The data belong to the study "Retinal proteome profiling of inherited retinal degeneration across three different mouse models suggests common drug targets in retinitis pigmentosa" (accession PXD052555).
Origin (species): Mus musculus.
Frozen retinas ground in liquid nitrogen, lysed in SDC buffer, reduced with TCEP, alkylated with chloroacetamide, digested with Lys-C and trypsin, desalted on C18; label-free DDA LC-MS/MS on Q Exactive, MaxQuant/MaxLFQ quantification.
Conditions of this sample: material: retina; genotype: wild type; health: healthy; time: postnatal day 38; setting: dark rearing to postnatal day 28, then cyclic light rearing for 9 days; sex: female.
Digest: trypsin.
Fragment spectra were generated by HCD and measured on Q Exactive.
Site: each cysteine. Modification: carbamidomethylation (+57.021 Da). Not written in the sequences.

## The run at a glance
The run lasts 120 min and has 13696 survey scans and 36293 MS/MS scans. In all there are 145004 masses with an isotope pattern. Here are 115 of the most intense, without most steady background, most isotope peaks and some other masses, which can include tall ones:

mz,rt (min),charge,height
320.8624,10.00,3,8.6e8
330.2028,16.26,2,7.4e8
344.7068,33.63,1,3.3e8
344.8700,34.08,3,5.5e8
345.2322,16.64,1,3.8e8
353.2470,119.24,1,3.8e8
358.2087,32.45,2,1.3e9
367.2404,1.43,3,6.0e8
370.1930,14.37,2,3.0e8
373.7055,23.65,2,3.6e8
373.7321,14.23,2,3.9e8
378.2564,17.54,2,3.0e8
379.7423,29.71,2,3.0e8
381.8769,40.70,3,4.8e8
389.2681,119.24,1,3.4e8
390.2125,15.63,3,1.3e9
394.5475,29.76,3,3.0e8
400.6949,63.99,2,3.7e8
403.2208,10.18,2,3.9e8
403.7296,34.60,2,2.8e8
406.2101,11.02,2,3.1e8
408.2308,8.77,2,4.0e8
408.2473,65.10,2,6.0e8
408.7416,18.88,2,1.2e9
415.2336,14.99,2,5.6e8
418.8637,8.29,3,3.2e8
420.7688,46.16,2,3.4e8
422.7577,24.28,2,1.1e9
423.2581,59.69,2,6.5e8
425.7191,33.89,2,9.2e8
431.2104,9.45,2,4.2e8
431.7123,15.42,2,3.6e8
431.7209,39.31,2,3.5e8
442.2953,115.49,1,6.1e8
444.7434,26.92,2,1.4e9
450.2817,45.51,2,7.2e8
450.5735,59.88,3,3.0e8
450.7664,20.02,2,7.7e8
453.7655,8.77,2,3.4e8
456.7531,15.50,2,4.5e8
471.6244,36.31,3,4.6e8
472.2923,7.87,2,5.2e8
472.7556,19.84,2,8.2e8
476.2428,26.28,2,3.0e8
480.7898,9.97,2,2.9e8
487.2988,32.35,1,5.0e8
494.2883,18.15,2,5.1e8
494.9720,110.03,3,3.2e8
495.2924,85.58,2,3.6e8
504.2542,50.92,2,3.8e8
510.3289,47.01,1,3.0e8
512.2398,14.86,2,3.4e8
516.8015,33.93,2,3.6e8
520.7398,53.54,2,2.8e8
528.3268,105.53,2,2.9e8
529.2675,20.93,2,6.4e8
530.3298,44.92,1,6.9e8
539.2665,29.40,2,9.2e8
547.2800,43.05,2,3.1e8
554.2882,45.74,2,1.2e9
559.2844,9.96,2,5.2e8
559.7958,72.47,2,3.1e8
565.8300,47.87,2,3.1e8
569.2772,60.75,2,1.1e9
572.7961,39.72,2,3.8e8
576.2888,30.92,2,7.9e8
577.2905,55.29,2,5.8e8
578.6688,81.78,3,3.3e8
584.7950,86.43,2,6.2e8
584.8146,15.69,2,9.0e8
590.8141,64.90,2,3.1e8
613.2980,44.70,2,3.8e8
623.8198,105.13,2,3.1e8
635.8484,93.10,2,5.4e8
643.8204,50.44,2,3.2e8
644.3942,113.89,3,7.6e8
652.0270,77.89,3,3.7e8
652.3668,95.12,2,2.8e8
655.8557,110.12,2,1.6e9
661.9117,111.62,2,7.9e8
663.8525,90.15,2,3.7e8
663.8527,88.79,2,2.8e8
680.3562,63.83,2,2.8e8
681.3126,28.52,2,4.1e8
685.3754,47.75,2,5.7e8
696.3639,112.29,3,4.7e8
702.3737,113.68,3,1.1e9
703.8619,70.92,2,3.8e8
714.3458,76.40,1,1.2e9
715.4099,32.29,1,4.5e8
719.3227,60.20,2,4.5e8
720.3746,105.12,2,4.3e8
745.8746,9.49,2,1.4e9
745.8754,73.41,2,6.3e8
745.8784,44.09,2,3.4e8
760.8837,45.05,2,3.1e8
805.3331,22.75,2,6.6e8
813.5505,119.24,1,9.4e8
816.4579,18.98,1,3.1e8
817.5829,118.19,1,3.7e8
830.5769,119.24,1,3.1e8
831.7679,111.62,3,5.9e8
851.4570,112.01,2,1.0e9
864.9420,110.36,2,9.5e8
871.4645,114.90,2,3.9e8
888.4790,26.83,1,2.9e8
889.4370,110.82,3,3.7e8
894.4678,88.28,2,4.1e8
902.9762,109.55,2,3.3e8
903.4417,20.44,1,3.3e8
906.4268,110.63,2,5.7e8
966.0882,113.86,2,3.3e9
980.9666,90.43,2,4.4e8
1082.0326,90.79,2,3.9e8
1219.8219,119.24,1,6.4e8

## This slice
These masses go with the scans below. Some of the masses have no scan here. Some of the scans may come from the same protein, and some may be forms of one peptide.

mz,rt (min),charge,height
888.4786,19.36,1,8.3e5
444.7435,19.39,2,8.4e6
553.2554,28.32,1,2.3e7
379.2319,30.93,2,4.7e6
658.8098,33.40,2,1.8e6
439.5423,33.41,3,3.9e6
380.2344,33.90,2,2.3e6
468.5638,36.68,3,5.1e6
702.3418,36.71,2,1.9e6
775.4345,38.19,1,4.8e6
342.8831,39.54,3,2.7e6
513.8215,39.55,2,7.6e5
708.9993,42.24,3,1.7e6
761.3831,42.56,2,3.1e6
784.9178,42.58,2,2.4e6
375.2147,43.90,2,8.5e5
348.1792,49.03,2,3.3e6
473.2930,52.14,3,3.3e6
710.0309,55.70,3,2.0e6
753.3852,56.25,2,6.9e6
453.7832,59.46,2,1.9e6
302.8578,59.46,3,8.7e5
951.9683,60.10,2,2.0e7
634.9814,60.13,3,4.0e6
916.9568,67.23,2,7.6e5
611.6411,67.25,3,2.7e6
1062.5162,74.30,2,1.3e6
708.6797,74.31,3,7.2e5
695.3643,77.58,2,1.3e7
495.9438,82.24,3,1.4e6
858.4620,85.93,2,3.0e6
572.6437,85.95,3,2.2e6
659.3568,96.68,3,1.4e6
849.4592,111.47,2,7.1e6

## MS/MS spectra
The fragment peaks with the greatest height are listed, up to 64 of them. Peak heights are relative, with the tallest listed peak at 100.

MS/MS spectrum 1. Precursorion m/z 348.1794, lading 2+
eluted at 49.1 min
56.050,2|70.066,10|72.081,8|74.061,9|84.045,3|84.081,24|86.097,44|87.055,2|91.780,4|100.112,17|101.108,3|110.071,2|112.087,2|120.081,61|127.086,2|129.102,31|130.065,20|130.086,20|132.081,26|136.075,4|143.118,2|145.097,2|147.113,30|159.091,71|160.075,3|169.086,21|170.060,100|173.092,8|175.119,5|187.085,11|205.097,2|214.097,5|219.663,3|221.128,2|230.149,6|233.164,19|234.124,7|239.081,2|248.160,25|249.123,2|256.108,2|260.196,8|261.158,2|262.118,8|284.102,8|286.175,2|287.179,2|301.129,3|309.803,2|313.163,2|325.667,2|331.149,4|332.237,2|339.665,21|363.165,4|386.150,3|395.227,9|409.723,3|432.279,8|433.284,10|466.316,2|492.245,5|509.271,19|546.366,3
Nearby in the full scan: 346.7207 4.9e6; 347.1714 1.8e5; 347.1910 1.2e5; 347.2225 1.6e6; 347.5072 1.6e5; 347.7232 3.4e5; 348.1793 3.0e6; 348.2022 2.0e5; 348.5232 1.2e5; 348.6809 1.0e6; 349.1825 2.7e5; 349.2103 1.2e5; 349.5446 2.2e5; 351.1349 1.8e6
Ion assignments: no assignments
Hits: not identified

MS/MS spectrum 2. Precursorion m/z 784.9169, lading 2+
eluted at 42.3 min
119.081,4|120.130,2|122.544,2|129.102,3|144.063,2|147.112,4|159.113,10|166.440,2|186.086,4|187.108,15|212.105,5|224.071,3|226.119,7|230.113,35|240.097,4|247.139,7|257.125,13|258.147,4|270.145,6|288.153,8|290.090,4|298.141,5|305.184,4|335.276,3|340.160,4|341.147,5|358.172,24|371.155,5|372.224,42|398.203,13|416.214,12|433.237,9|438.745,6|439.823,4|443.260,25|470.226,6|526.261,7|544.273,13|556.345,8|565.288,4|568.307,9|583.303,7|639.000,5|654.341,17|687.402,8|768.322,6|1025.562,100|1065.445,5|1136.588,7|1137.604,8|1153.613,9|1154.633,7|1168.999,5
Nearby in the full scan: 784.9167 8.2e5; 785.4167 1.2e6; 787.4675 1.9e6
Ion assignments:
147.112 → y1
372.224 → y3
443.260 → y4
556.345 → y5
1025.562 → y10
1153.613 → y11
187.108 → b2
288.153 → b3
416.214 → b4
544.273 → b5
129.102 → y1-H2O
258.147 → y2-NH3
1136.588 → y11-NH3
568.307 → y11-H2O(2+)
270.145 → b3-H2O
398.203 → b4-H2O
526.261 → b5-H2O
159.113 → a2
212.105 → int(TQ-H2O)
226.119 → int(QP)
230.113 → int(TQ)
257.125 → int(QQ)
340.160 → int(TQQ-H2O)
358.172 → int(TQQ)
371.155 → int(PGSE)
470.226 → int(PGSEV)
Hits: {"SVTQQPGSEVIAPQK": "near certain"}

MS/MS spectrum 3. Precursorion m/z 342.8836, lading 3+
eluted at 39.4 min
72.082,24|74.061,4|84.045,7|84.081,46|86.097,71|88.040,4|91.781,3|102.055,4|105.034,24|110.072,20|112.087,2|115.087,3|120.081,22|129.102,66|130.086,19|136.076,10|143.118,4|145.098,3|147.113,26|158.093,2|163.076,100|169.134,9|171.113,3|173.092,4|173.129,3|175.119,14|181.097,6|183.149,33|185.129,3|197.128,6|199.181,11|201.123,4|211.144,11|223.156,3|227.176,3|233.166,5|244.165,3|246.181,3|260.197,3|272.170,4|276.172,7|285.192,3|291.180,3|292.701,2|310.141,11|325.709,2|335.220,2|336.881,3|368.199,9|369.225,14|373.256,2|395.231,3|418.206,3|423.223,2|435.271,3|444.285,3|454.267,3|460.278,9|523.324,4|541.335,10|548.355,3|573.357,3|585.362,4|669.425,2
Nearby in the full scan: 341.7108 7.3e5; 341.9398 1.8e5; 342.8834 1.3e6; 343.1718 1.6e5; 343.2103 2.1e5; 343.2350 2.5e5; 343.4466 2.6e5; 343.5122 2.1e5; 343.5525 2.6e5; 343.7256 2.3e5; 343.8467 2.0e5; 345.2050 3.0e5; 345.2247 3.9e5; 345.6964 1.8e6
Ion assignments:
147.113 → y1
74.061 → y1(2+)
246.181 → y2
444.285 → y4
541.335 → y5
669.425 → y6
335.220 → y6(2+)
211.144 → b2
129.102 → y1-H2O
130.086 → y1-NH3
523.324 → y5-H2O
183.149 → a2
336.881 → prec-H2O(3+)
395.231 → int(PTPV)
72.082 → V immonium
84.081 → K-NH3 immonium
86.097 → L/I immonium
120.081 → F immonium
Hits: {"PIFKPTPVK": "near certain"}

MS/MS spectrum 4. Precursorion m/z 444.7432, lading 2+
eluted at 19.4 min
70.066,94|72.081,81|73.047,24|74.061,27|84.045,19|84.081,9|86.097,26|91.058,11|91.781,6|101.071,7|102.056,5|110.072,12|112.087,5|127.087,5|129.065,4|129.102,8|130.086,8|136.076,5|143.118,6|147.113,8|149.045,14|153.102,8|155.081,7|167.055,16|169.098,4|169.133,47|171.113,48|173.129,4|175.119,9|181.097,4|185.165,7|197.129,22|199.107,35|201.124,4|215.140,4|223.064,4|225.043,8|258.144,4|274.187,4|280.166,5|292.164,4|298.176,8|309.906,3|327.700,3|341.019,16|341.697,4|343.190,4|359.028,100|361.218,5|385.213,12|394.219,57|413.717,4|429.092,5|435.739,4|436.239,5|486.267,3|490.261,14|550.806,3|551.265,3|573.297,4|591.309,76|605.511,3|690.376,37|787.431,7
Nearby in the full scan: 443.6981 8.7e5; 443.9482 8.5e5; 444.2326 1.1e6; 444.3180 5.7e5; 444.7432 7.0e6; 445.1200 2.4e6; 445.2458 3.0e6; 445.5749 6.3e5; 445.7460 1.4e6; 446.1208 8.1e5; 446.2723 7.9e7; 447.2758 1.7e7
Ion assignments:
361.218 → y3
490.261 → y4
591.309 → y5
690.376 → y6
787.431 → y7
394.219 → y7(2+)
199.107 → b2
298.176 → b3
573.297 → y5-H2O
385.213 → y7-H2O(2+)
181.097 → b2-H2O
280.166 → b3-H2O
74.061 → a1
171.113 → a2
435.739 → prec-H2O(2+)
169.133 → int(PV-CO)
173.129 → int(VT-CO)
197.129 → int(PV)
201.124 → int(VT)
486.267 → int(VTER)
70.066 → P immonium
72.081 → V immonium
84.045 → E-H2O immonium
102.056 → E immonium
112.087 → R-NH3 immonium
Hits: {"TPVTERVS": "near certain"}

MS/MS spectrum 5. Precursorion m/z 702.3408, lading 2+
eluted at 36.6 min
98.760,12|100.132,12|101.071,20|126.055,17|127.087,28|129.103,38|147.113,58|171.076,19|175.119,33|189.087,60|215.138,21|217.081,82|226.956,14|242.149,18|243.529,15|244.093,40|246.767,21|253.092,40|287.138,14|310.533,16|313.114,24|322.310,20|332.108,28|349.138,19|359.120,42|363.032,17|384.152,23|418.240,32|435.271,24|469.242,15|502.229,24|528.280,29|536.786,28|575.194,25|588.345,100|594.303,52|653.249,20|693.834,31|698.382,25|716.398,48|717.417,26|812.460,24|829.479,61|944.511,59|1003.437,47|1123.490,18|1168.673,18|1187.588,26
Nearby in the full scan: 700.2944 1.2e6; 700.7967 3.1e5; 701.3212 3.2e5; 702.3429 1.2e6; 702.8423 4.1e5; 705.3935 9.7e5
Ion assignments:
147.113 → y1
418.240 → y3
588.345 → y5
716.398 → y6
829.479 → y7
944.511 → y8
536.786 → y9(2+)
1187.588 → y10
594.303 → y10(2+)
217.081 → b2
332.108 → b3
575.194 → b5
129.103 → y1-H2O
698.382 → y6-H2O
812.460 → y7-NH3
528.280 → y9-NH3(2+)
189.087 → a2
693.834 → prec-NH3(2+)
242.149 → int(LQ)
244.093 → int(DQ)
359.120 → int(DQD)
101.071 → Q immonium
Hits: {"SEDQDLQGLRDK": "near certain"}

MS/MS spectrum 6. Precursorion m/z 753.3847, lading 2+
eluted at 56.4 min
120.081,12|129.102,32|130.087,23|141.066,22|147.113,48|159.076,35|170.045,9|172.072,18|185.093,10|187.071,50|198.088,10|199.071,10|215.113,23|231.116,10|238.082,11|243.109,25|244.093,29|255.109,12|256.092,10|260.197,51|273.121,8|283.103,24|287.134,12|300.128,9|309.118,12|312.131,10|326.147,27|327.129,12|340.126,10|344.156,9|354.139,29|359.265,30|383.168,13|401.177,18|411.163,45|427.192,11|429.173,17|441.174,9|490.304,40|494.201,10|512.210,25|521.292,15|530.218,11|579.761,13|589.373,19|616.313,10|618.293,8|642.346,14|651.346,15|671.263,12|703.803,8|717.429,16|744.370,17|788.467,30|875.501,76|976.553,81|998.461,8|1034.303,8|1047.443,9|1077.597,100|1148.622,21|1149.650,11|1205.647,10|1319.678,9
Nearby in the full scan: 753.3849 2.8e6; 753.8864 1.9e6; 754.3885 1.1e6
Ion assignments:
147.113 → y1
260.197 → y2
359.265 → y3
490.304 → y4
589.373 → y5
717.429 → y6
788.467 → y7
875.501 → y8
976.553 → y9
1077.597 → y10
1205.647 → y12
187.071 → b2
244.093 → b3
429.173 → b6
530.218 → b7
129.102 → y1-H2O
130.087 → y1-NH3
651.346 → y14-H2O(2+)
283.103 → b4-H2O
340.126 → b5-H2O
411.163 → b6-H2O
512.210 → b7-H2O
998.461 → b12-H2O
159.076 → a2
401.177 → a6
172.072 → int(GGG)
231.116 → int(VM)
243.109 → int(GGGA)
287.134 → int(SAQ)
Hits: {"GEGGGATTSAQVMVIK": "near certain"}

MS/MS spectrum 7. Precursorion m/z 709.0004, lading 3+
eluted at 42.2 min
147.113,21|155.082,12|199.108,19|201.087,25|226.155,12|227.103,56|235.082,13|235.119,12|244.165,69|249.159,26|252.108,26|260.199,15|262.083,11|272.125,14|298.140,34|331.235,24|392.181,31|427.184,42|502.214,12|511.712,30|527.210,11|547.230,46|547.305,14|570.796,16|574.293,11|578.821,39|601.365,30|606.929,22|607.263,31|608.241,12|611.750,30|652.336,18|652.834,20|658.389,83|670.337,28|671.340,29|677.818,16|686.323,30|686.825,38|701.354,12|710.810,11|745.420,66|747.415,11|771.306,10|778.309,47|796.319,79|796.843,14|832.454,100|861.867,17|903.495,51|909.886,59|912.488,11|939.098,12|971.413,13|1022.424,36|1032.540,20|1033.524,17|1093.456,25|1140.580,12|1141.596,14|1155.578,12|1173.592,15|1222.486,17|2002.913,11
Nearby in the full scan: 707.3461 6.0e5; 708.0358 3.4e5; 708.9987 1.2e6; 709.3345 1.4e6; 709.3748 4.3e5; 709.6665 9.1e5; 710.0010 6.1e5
Ion assignments:
147.113 → y1
260.199 → y2
331.235 → y3
244.165 → y5(2+)
601.365 → y7
658.389 → y8
745.420 → y9
832.454 → y10
903.495 → y11
1032.540 → y12
252.108 → b2
608.241 → b6
796.319 → b8
1022.424 → b10
511.712 → b10(2+)
1093.456 → b11
547.230 → b11(2+)
1222.486 → b12
611.750 → b12(2+)
235.082 → b2-NH3
778.309 → b8-H2O
155.082 → int(PG)
199.108 → int(PE-CO)
201.087 → int(EA)
227.103 → int(PE)
235.119 → int(HP)
272.125 → int(AEA)
298.140 → int(PEA)
427.184 → int(PEAE)
Hits: {"NHPGSDTSPEAEASSGGGGVALK": "near certain"}

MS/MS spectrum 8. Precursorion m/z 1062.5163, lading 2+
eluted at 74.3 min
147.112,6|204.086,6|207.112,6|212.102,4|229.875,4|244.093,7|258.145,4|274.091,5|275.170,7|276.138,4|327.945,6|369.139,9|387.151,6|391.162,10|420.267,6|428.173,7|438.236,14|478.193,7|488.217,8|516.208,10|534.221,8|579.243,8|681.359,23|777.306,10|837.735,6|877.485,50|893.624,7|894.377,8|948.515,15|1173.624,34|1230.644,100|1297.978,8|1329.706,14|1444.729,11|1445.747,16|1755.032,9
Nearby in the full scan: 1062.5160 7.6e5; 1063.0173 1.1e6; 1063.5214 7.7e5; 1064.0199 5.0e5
Ion assignments:
147.112 → y1
275.170 → y2
438.236 → y3
681.359 → y6
877.485 → y8
948.515 → y9
1173.624 → y11
1230.644 → y12
1329.706 → y13
1444.729 → y14
894.377 → b8
258.145 → y2-NH3
387.151 → b4-H2O
534.221 → b5-H2O
777.306 → b7-H2O
244.093 → int(QD)
391.162 → int(FQD)
478.193 → int(SFQD)
Hits: {"ESTSFQDVGPQAPVGSVYQK": "near certain"}

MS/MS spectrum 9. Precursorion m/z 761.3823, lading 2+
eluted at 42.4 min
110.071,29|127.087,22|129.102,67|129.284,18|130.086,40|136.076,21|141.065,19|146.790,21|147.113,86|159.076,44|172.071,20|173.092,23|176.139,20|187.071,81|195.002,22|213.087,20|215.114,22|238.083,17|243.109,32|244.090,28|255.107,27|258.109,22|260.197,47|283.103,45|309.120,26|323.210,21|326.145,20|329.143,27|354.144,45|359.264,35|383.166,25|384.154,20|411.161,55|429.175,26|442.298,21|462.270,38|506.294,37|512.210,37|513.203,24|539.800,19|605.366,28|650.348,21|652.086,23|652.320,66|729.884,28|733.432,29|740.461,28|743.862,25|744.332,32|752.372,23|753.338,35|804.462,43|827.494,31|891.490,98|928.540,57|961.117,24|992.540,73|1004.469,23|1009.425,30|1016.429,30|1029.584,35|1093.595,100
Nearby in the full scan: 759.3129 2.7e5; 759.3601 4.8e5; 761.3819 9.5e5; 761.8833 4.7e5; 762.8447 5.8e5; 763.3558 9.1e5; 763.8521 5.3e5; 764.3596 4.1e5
Compared with scan 6, the neutral mass is about 16.00 Da heavier. Shared peaks include that scan's b2, b3, b6, y1, y2 and y3. Moved by the same mass: scan 6's y4 to 506.294, y5 to 605.366, y6 to 733.432, y7 to 804.462, y8 to 891.490.
Ion assignments:
147.113 → y1
260.197 → y2
359.264 → y3
506.294 → y4
605.366 → y5
733.432 → y6
804.462 → y7
891.490 → y8
992.540 → y9
1093.595 → y10
187.071 → b2
244.090 → b3
429.175 → b6
129.102 → y1-H2O
130.086 → y1-NH3
442.298 → y4-CH4SO
740.461 → y7-CH4SO
827.494 → y8-CH4SO
928.540 → y9-CH4SO
1029.584 → y10-CH4SO
283.103 → b4-H2O
411.161 → b6-H2O
512.210 → b7-H2O
159.076 → a2
752.372 → prec-H2O(2+)
172.071 → int(GGG)
173.092 → int(AT)
243.109 → int(GGGA)
Hits: {"GEGGGATTSAQVM(+15.99)VIK": "near certain"}

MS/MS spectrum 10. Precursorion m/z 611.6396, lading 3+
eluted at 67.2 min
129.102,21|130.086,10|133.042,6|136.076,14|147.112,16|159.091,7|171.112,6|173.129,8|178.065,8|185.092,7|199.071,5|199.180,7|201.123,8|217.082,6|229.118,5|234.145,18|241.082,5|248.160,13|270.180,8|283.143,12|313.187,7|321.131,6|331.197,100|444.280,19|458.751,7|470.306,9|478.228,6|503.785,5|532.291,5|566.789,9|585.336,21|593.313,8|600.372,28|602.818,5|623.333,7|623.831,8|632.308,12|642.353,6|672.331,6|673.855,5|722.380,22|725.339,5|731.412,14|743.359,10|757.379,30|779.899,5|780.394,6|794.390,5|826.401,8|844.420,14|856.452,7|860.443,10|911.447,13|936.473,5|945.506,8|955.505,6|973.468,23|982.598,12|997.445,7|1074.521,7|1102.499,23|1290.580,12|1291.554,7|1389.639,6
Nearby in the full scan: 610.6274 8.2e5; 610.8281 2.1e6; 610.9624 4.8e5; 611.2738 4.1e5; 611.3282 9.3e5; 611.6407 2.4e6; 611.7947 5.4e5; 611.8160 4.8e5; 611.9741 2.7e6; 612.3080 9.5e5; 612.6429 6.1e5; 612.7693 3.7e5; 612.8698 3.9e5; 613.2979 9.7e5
Ion assignments:
147.112 → y1
234.145 → y2
331.197 → y3
444.280 → y4
600.372 → y6
731.412 → y7
860.443 → y8
470.306 → b4
585.336 → b5
642.353 → b6
757.379 → b7
844.420 → b8
973.468 → b9
1102.499 → b10
1290.580 → b12
1389.639 → b13
129.102 → y1-H2O
130.086 → y1-NH3
313.187 → y3-H2O
826.401 → b8-H2O
478.228 → b9-H2O(2+)
743.359 → b14-NH3(2+)
173.129 → int(VT-CO)
185.092 → int(PS)
199.071 → int(SE-H2O)
201.123 → int(VT)
217.082 → int(SE)
229.118 → int(LD)
270.180 → int(GVI)
Hits: {"RVTLDGDSEEMGVIPSK": "near certain"}

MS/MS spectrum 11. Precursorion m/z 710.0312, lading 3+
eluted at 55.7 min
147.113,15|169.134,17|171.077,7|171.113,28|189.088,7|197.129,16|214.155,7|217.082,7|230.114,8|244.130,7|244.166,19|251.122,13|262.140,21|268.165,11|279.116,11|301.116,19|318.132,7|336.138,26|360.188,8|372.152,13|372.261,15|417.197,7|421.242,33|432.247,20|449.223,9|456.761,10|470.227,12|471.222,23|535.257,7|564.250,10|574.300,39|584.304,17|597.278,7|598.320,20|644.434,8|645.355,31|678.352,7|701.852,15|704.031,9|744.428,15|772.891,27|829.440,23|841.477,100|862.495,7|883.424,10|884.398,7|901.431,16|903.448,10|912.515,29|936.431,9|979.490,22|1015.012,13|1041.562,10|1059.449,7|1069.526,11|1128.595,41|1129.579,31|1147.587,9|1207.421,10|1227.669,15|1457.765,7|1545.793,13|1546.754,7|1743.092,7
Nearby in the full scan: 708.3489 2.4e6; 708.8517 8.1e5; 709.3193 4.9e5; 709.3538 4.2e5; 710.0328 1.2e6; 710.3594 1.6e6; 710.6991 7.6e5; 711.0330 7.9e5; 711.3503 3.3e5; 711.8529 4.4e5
Ion assignments:
147.113 → y1
244.166 → y2
372.261 → y3
645.355 → y6
744.428 → y7
841.477 → y8
421.242 → y8(2+)
912.515 → y9
456.761 → y9(2+)
1041.562 → y10
1128.595 → y11
1227.669 → y12
1457.765 → y14
772.891 → y15(2+)
829.440 → y16(2+)
979.490 → y19(2+)
1015.012 → y20(2+)
171.113 → b2
471.222 → b5
584.304 → b6
901.431 → b9
883.424 → b9-H2O
884.398 → b9-NH3
1069.526 → b11-H2O
704.031 → prec-H2O(3+)
169.134 → int(PV-CO)
171.077 → int(ST-H2O)
189.088 → int(ST)
197.129 → int(PV)
217.082 → int(SE)
244.130 → int(DK)
268.165 → int(APV)
301.116 → int(DGQ)
318.132 → int(STE)
372.152 → int(ADGQ)
417.197 → int(STEV)
470.227 → int(PVASD)
598.320 → int(PVASDK)
Hits: {"VADGQISTEVSEAPVASDKPK": "near certain"}

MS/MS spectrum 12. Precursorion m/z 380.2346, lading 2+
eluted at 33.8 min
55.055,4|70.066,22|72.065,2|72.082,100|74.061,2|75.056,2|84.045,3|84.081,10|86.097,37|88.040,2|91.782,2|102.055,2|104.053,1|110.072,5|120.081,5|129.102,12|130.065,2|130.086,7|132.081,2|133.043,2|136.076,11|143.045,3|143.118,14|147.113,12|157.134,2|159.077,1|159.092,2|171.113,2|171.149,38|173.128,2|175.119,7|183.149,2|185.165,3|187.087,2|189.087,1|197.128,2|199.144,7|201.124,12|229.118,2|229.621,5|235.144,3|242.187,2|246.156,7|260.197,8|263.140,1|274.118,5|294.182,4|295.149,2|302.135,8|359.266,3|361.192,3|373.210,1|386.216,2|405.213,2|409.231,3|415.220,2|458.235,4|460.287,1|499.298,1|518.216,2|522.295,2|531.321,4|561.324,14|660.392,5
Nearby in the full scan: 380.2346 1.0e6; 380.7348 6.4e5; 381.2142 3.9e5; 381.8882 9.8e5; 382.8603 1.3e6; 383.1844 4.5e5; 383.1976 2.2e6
Ion assignments:
147.113 → y1
260.197 → y2
359.266 → y3
561.324 → y5
660.392 → y6
199.144 → b2
129.102 → y1-H2O
130.086 → y1-NH3
242.187 → y2-H2O
171.149 → a2
302.135 → int(VSD)
415.220 → int(SDVL)
72.082 → V immonium
84.081 → K-NH3 immonium
86.097 → L/I immonium
88.040 → D immonium
Hits: {"VVSDVLK": "very likely"}

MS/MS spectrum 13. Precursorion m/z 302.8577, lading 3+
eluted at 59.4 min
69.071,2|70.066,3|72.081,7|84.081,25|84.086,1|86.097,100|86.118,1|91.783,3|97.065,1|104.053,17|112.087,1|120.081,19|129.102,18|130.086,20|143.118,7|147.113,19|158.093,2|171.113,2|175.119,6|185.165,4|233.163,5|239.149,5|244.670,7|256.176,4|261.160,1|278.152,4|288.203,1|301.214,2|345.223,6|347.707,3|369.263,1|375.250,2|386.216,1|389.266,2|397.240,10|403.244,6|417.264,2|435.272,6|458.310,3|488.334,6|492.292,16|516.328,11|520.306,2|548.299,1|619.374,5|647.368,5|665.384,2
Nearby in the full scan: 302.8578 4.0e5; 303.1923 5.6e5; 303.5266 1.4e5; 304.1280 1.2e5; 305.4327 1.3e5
Ion assignments:
147.113 → y1
278.152 → y2
347.707 → y5(2+)
397.240 → y6(2+)
369.263 → b3
516.328 → b4
129.102 → y1-H2O
130.086 → y1-NH3
185.165 → a2
488.334 → a4
233.163 → int(FL-CO)
256.176 → int(VR)
261.160 → int(FL)
403.244 → int(VRF)
417.264 → int(RFL)
548.299 → int(RFLM)
72.081 → V immonium
84.081 → K-NH3 immonium
86.097 → L/I immonium
104.053 → M immonium
112.087 → R-NH3 immonium
120.081 → F immonium
Hits: {"LVRFLMK": "near certain"}

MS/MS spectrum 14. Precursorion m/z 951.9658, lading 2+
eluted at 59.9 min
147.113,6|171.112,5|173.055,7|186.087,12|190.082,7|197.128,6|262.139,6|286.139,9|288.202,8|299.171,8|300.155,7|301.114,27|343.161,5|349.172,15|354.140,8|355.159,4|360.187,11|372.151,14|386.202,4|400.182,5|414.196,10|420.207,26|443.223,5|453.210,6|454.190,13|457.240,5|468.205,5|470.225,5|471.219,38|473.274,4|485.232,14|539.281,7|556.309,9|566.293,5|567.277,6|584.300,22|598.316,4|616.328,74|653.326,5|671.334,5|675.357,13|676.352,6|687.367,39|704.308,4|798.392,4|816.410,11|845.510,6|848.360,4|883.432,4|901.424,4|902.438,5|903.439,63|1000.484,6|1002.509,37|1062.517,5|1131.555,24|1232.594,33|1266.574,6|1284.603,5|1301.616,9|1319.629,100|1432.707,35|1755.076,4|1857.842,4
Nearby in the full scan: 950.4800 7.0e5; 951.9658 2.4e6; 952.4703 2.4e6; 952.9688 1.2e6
Against scan 11, the neutral mass is about 225.15 Da lighter. Shared peaks include scan 11's b2, b5, b6, b9 and y1. Moved by the same mass: that scan's y6 to 420.207 (y4 here), y8 to 616.328 (y6 here), y9 to 687.367 (y7 here), y10 to 816.410 (y8 here), y11 to 903.439 (y9 here).
Ion assignments:
147.113 → y1
262.139 → y2
349.172 → y3
420.207 → y4
616.328 → y6
687.367 → y7
816.410 → y8
903.439 → y9
1002.509 → y10
1131.555 → y11
1232.594 → y12
1319.629 → y13
1432.707 → y14
902.438 → y18(2+)
171.112 → b2
286.139 → b3
343.161 → b4
471.219 → b5
584.300 → b6
671.334 → b7
901.424 → b9
1000.484 → b10
598.316 → y6-H2O
798.392 → y8-H2O
443.223 → y9-H2O(2+)
1301.616 → y13-H2O
453.210 → b5-H2O
454.190 → b5-NH3
566.293 → b6-H2O
567.277 → b6-NH3
653.326 → b7-H2O
556.309 → a6
173.055 → int(DG)
186.087 → int(GQ)
197.128 → int(PV)
299.171 → int(GQI)
301.114 → int(DGQ)
372.151 → int(ADGQ)
386.202 → int(GQIS)
414.196 → int(DGQI)
470.225 → int(PVASD)
Hits: {"VADGQISTEVSEAPVASDK": "near certain"}

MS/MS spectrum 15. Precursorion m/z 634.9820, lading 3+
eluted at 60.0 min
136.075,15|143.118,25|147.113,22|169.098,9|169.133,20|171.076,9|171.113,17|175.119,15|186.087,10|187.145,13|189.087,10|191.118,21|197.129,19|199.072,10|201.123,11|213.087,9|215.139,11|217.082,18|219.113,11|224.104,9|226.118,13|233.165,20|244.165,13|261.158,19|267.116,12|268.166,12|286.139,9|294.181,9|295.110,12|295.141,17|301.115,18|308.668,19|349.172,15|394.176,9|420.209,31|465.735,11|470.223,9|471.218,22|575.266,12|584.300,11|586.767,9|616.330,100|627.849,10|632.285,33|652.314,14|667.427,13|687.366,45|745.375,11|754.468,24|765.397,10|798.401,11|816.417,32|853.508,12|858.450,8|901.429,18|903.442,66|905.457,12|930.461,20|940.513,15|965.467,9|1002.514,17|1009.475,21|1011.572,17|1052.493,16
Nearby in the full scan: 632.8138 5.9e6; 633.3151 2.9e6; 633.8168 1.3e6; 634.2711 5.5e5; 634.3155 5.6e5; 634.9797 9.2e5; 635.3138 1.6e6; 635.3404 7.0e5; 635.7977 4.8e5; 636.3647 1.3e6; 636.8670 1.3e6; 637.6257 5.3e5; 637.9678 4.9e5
Same neutral mass as scan 14, in a different charge state and at about the same time. The peaks in common include that scan's y1, y3, y4, y6, y7, y8, y9 and y10.
Ion assignments:
147.113 → y1
349.172 → y3
420.209 → y4
616.330 → y6
308.668 → y6(2+)
687.366 → y7
816.417 → y8
903.442 → y9
1002.514 → y10
171.113 → b2
286.139 → b3
471.218 → b5
584.300 → b6
901.429 → b9
798.401 → y8-H2O
143.118 → a2
169.098 → int(AP)
169.133 → int(PV-CO)
171.076 → int(ST-H2O)
186.087 → int(GQ)
189.087 → int(ST)
197.129 → int(PV)
199.072 → int(SE-H2O)
201.123 → int(IS)
217.082 → int(SE)
268.166 → int(APV)
301.115 → int(DGQ)
470.223 → int(PVASD)
Hits: {"VADGQISTEVSEAPVASDK": "near certain"}

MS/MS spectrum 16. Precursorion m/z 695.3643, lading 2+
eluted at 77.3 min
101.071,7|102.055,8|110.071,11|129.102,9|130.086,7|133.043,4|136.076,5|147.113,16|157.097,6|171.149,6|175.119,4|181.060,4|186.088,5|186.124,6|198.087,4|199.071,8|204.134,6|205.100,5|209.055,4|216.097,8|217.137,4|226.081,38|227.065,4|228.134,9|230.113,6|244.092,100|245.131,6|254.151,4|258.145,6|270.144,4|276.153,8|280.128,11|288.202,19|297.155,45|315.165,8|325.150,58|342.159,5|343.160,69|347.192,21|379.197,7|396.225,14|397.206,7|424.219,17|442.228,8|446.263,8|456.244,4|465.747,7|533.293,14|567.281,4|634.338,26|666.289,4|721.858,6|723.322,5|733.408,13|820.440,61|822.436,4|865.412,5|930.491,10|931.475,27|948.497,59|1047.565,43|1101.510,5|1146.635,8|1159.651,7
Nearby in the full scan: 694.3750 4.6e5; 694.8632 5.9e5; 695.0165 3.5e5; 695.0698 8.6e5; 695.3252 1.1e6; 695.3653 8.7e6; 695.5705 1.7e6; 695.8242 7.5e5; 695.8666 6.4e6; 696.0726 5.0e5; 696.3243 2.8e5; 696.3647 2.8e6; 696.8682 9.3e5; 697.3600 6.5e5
Ion assignments:
147.113 → y1
276.153 → y2
347.192 → y3
446.263 → y4
533.293 → y5
634.338 → y6
733.408 → y7
820.440 → y8
948.497 → y9
1047.565 → y10
1146.635 → y11
244.092 → b2
343.160 → b3
442.228 → b4
129.102 → y1-H2O
130.086 → y1-NH3
258.145 → y2-H2O
930.491 → y9-H2O
931.475 → y9-NH3
465.747 → y9-H2O(2+)
226.081 → b2-H2O
227.065 → b2-NH3
325.150 → b3-H2O
424.219 → b4-H2O
102.055 → a1
216.097 → a2
315.165 → a3
228.134 → int(VQ)
101.071 → Q immonium
Hits: {"ENVVQSVTSVAEK": "near certain"}

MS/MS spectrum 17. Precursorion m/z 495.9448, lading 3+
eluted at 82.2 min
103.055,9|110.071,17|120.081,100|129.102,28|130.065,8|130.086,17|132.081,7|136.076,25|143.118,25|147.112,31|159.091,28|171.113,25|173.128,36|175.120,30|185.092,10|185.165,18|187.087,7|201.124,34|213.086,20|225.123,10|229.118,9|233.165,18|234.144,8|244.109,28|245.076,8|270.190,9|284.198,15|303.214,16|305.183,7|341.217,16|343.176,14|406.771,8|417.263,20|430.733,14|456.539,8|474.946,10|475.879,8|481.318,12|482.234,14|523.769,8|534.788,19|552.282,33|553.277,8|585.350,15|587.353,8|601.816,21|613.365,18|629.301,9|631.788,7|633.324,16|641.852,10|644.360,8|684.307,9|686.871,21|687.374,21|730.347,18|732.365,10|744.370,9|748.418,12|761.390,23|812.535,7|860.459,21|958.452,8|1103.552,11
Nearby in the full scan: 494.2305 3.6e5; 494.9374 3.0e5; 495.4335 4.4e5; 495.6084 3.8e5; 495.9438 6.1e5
Ion assignments:
147.112 → y1
633.324 → y5
860.459 → y7
430.733 → y7(2+)
523.769 → y8(2+)
686.871 → y11(2+)
341.217 → b3
129.102 → y1-H2O
130.086 → y1-NH3
187.087 → y3-NH3(2+)
159.091 → W immonium
687.374 → y11(2+) M+1
Hits: {"LLNVWQVRSENK": "very likely"}

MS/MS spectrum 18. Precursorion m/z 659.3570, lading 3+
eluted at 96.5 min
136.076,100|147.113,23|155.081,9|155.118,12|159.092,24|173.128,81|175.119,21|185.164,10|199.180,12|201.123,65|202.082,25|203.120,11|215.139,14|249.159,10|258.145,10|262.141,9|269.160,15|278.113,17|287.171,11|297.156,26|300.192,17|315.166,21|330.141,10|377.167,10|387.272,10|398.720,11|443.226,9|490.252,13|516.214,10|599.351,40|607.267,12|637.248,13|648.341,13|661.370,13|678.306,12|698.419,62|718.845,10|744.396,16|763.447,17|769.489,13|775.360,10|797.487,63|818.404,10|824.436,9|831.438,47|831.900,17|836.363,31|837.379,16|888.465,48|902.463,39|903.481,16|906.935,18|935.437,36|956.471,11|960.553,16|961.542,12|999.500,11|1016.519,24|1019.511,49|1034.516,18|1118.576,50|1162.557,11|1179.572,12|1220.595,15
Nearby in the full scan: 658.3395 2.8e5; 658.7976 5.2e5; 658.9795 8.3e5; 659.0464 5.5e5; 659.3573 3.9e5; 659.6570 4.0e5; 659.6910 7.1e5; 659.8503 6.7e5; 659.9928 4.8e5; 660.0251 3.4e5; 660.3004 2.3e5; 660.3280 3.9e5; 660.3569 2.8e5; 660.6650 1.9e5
Ion assignments:
175.119 → y1
387.272 → y3
744.396 → y6
831.438 → y7
902.463 → y8
1016.519 → y9
1179.572 → y10
599.351 → b5
698.419 → b6
797.487 → b7
960.553 → b8
443.226 → y8-NH3(2+)
999.500 → y9-NH3
1162.557 → y10-NH3
769.489 → a7
136.076 → Y immonium
Hits: {"TRIIDVVYNASNNELVR": "near certain"}

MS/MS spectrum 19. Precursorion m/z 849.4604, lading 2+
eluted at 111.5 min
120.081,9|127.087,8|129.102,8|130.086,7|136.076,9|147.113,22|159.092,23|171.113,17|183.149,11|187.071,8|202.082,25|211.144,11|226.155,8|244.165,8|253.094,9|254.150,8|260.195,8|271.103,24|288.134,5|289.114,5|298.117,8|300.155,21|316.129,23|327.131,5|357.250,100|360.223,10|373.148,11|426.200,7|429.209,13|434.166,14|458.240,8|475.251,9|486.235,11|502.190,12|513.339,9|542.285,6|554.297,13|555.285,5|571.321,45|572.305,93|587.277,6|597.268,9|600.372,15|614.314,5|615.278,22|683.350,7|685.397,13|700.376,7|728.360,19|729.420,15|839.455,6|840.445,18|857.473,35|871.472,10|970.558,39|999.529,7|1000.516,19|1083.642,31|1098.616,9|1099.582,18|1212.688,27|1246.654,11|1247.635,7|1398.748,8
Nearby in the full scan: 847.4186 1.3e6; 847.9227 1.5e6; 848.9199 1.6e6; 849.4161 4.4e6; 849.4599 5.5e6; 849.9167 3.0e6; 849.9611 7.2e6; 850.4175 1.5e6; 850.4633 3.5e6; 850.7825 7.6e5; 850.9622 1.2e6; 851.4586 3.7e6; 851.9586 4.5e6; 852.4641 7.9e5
Ion assignments:
147.113 → y1
260.195 → y2
357.250 → y3
513.339 → y5
600.372 → y6
729.420 → y7
857.473 → y8
970.558 → y9
1083.642 → y10
1212.688 → y11
171.113 → b2
300.155 → b3
486.235 → b4
615.278 → b5
728.360 → b6
129.102 → y1-H2O
130.086 → y1-NH3
839.455 → y8-H2O
597.268 → b5-H2O
458.240 → a4
183.149 → int(PL-CO)
187.071 → int(GE)
211.144 → int(PL)
254.150 → int(GVP)
288.134 → int(EW-CO)
298.117 → int(EW-H2O)
316.129 → int(EW)
373.148 → int(GEW)
502.190 → int(GEWE)
159.092 → W immonium
Hits: {"IGEWELIQESGVPLK": "near certain"}

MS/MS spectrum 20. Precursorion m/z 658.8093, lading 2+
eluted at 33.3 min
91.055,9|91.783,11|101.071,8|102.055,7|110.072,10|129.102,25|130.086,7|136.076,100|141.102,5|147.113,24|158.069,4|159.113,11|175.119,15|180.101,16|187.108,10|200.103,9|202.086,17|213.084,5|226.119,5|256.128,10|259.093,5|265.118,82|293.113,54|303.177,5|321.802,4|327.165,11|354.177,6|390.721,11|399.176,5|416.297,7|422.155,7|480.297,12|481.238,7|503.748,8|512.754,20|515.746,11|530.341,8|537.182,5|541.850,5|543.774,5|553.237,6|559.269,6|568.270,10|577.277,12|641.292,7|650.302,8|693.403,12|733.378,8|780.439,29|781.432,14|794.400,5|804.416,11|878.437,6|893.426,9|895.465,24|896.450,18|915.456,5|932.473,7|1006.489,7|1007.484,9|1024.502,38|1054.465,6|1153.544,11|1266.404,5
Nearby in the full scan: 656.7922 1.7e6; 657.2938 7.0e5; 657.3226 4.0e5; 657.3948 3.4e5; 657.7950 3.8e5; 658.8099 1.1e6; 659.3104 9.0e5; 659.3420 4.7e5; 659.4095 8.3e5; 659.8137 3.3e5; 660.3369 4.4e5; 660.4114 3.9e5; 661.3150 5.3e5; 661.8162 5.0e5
Ion assignments:
147.113 → y1
416.297 → y3
530.341 → y4
693.403 → y5
780.439 → y6
390.721 → y6(2+)
895.465 → y7
1024.502 → y8
512.754 → y8(2+)
1153.544 → y9
577.277 → y9(2+)
293.113 → b2
422.155 → b3
537.182 → b4
129.102 → y1-H2O
130.086 → y1-NH3
878.437 → y7-NH3
1006.489 → y8-H2O
1007.484 → y8-NH3
503.748 → y8-H2O(2+)
568.270 → y9-H2O(2+)
265.118 → a2
650.302 → prec-NH3(2+)
259.093 → int(EE)
102.055 → E immonium
136.076 → Y immonium
Hits: {"YEEDSYNRLK": "near certain"}

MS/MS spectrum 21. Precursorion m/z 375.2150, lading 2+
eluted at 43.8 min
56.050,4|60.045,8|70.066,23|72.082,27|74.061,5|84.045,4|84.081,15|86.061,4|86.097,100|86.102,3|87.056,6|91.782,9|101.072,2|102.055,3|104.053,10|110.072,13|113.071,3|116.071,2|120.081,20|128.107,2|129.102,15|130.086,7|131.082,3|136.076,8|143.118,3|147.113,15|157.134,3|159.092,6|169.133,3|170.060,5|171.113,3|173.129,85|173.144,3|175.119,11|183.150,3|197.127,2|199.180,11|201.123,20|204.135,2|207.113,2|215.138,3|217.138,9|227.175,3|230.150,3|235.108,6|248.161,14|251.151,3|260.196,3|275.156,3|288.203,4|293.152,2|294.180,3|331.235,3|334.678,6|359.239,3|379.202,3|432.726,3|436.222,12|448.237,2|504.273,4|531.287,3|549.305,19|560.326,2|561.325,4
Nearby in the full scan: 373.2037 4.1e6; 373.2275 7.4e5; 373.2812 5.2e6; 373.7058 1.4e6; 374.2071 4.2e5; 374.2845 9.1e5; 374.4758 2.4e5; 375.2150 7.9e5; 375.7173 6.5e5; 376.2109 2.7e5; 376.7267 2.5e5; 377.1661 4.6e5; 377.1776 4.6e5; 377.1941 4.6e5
Ion assignments:
147.113 → y1
248.161 → y2
379.202 → y3
436.222 → y4
549.305 → y5
275.156 → y5(2+)
201.123 → b2
129.102 → y1-H2O
130.086 → y1-NH3
230.150 → y2-H2O
531.287 → y5-H2O
60.045 → a1
173.129 → a2
143.118 → int(IG-CO)
171.113 → int(IG)
199.180 → int(LI-CO)
227.175 → int(LI)
74.061 → T immonium
84.081 → K-NH3 immonium
86.097 → L/I immonium
104.053 → M immonium
Hits: {"SLIGMTK": "near certain"}

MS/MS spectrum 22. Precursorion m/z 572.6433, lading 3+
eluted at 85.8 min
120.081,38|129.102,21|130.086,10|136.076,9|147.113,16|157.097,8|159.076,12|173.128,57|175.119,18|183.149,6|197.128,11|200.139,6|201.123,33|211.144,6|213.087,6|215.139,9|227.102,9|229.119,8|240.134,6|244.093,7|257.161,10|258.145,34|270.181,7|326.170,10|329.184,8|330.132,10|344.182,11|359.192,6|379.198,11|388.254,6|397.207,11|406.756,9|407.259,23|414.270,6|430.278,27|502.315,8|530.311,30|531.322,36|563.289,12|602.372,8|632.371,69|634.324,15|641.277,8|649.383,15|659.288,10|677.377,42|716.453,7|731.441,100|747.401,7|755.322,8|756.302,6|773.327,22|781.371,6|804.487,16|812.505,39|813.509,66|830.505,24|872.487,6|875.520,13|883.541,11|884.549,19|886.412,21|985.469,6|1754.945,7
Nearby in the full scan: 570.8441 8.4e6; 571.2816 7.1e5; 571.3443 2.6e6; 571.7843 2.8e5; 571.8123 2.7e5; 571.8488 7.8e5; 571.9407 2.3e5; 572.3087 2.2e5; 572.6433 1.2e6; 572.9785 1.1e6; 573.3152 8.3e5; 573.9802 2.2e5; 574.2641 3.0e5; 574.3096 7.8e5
Ion assignments:
175.119 → y1
430.278 → y4
531.322 → y5
632.371 → y6
731.441 → y7
830.505 → y8
201.123 → b2
659.288 → b6
773.327 → b7
886.412 → b8
257.161 → y2-NH3
812.505 → y8-H2O
406.756 → y8-H2O(2+)
641.277 → b6-H2O
755.322 → b7-H2O
756.302 → b7-NH3
173.128 → a2
129.102 → int(GV-CO)
157.097 → int(GV)
159.076 → int(TG)
229.119 → int(VE)
240.134 → int(TGV-H2O)
244.093 → int(EN)
258.145 → int(TGV)
359.192 → int(VTTG)
Hits: {"TVEEAENIVVTTGVVR": "near certain"}

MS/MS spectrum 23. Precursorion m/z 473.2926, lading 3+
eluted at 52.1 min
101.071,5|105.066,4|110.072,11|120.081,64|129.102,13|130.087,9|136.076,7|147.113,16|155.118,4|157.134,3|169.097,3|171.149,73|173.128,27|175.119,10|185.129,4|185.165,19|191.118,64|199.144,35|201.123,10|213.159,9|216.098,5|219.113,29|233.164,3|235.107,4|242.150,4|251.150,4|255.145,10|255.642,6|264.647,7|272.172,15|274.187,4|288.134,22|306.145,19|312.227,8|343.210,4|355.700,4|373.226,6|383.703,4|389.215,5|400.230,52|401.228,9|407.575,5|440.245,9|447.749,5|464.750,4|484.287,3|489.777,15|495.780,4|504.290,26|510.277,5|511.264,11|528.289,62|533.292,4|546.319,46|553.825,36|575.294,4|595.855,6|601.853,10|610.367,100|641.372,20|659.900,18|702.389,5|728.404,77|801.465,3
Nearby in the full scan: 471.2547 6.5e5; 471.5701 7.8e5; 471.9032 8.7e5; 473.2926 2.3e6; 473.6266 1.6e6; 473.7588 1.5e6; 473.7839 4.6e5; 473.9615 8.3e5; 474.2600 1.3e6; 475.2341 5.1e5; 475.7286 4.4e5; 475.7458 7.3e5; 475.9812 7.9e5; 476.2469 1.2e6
Ion assignments:
147.113 → y1
447.749 → y8(2+)
504.290 → y9(2+)
553.825 → y10(2+)
610.367 → y11(2+)
659.900 → y12(2+)
199.144 → b2
312.227 → b3
129.102 → y1-H2O
130.087 → y1-NH3
343.210 → y3-NH3
495.780 → y9-NH3(2+)
601.853 → y11-NH3(2+)
171.149 → a2
242.150 → int(LAG)
136.076 → Y immonium
Hits: {"VVLVLAGRYSGRK": "near certain"}

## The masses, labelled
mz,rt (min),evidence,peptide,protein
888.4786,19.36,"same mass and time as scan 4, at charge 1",TPVTERVS,Mecp2
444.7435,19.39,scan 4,TPVTERVS,Mecp2
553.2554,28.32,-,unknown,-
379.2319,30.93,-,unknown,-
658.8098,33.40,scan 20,YEEDSYNRLK,Fdps
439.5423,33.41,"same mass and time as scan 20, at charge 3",YEEDSYNRLK,Fdps
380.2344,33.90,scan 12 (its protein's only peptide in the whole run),VVSDVLK,Mab21l1 (or a close relative) (rests on one peptide)
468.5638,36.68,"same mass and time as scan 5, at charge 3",SEDQDLQGLRDK,Mecp2
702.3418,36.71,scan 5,SEDQDLQGLRDK,Mecp2
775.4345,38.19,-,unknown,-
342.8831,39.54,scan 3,PIFKPTPVK,Slc7a8
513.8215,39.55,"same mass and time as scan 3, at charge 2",PIFKPTPVK,Slc7a8
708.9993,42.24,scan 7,NHPGSDTSPEAEASSGGGGVALK,Slc7a8
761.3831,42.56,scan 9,GEGGGATTSAQVM(+15.99)VIK,Mecp2
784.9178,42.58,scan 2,SVTQQPGSEVIAPQK,Vars1
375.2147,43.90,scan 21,SLIGMTK,Snx1
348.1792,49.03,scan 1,unknown,-
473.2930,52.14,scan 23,VVLVLAGRYSGRK,Rpl27
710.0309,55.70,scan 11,VADGQISTEVSEAPVASDKPK,Slc6a1
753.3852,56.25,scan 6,GEGGGATTSAQVMVIK,Mecp2
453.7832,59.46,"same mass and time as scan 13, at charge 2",LVRFLMK,Snrpd1
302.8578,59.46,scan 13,LVRFLMK,Snrpd1
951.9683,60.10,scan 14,VADGQISTEVSEAPVASDK,Slc6a1
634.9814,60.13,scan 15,VADGQISTEVSEAPVASDK,Slc6a1
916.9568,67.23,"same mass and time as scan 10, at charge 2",RVTLDGDSEEMGVIPSK,Dlg2
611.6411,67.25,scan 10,RVTLDGDSEEMGVIPSK,Dlg2
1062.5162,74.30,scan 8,ESTSFQDVGPQAPVGSVYQK,Dbnl
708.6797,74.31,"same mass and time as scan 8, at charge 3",ESTSFQDVGPQAPVGSVYQK,Dbnl
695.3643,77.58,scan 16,ENVVQSVTSVAEK,Sncg
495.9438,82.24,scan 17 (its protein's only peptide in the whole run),LLNVWQVRSENK,Wdr43 (rests on one peptide)
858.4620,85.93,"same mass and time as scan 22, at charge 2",TVEEAENIVVTTGVVR,Sncg
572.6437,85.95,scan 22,TVEEAENIVVTTGVVR,Sncg
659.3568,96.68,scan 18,TRIIDVVYNASNNELVR,Rps8
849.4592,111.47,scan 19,IGEWELIQESGVPLK,Usp5

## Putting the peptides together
- Scans 3 and 7: 2 peptides of Large neutral amino acids transporter small subunit 2 (Slc7a8, Q9QXW9). These scans cover residues 14-36 and 515-523 of its 531 residues.
- Scans 4, 5, 6 and 9: 3 peptides of Methyl-CpG-binding protein 2 (Mecp2, Q9Z2D6). These scans cover residues 13-24, 234-249 and 477-484 of its 484 residues.
- Scans 11, 14 and 15: 2 peptides of Sodium- and chloride-dependent GABA transporter 1 (Slc6a1, P31648). These scans cover residues 8-28 of its 599 residues.
- Scans 16 and 22: 2 peptides of Gamma-synuclein (Sncg, Q9Z0F7). These scans cover residues 46-58 and 81-96 of its 123 residues.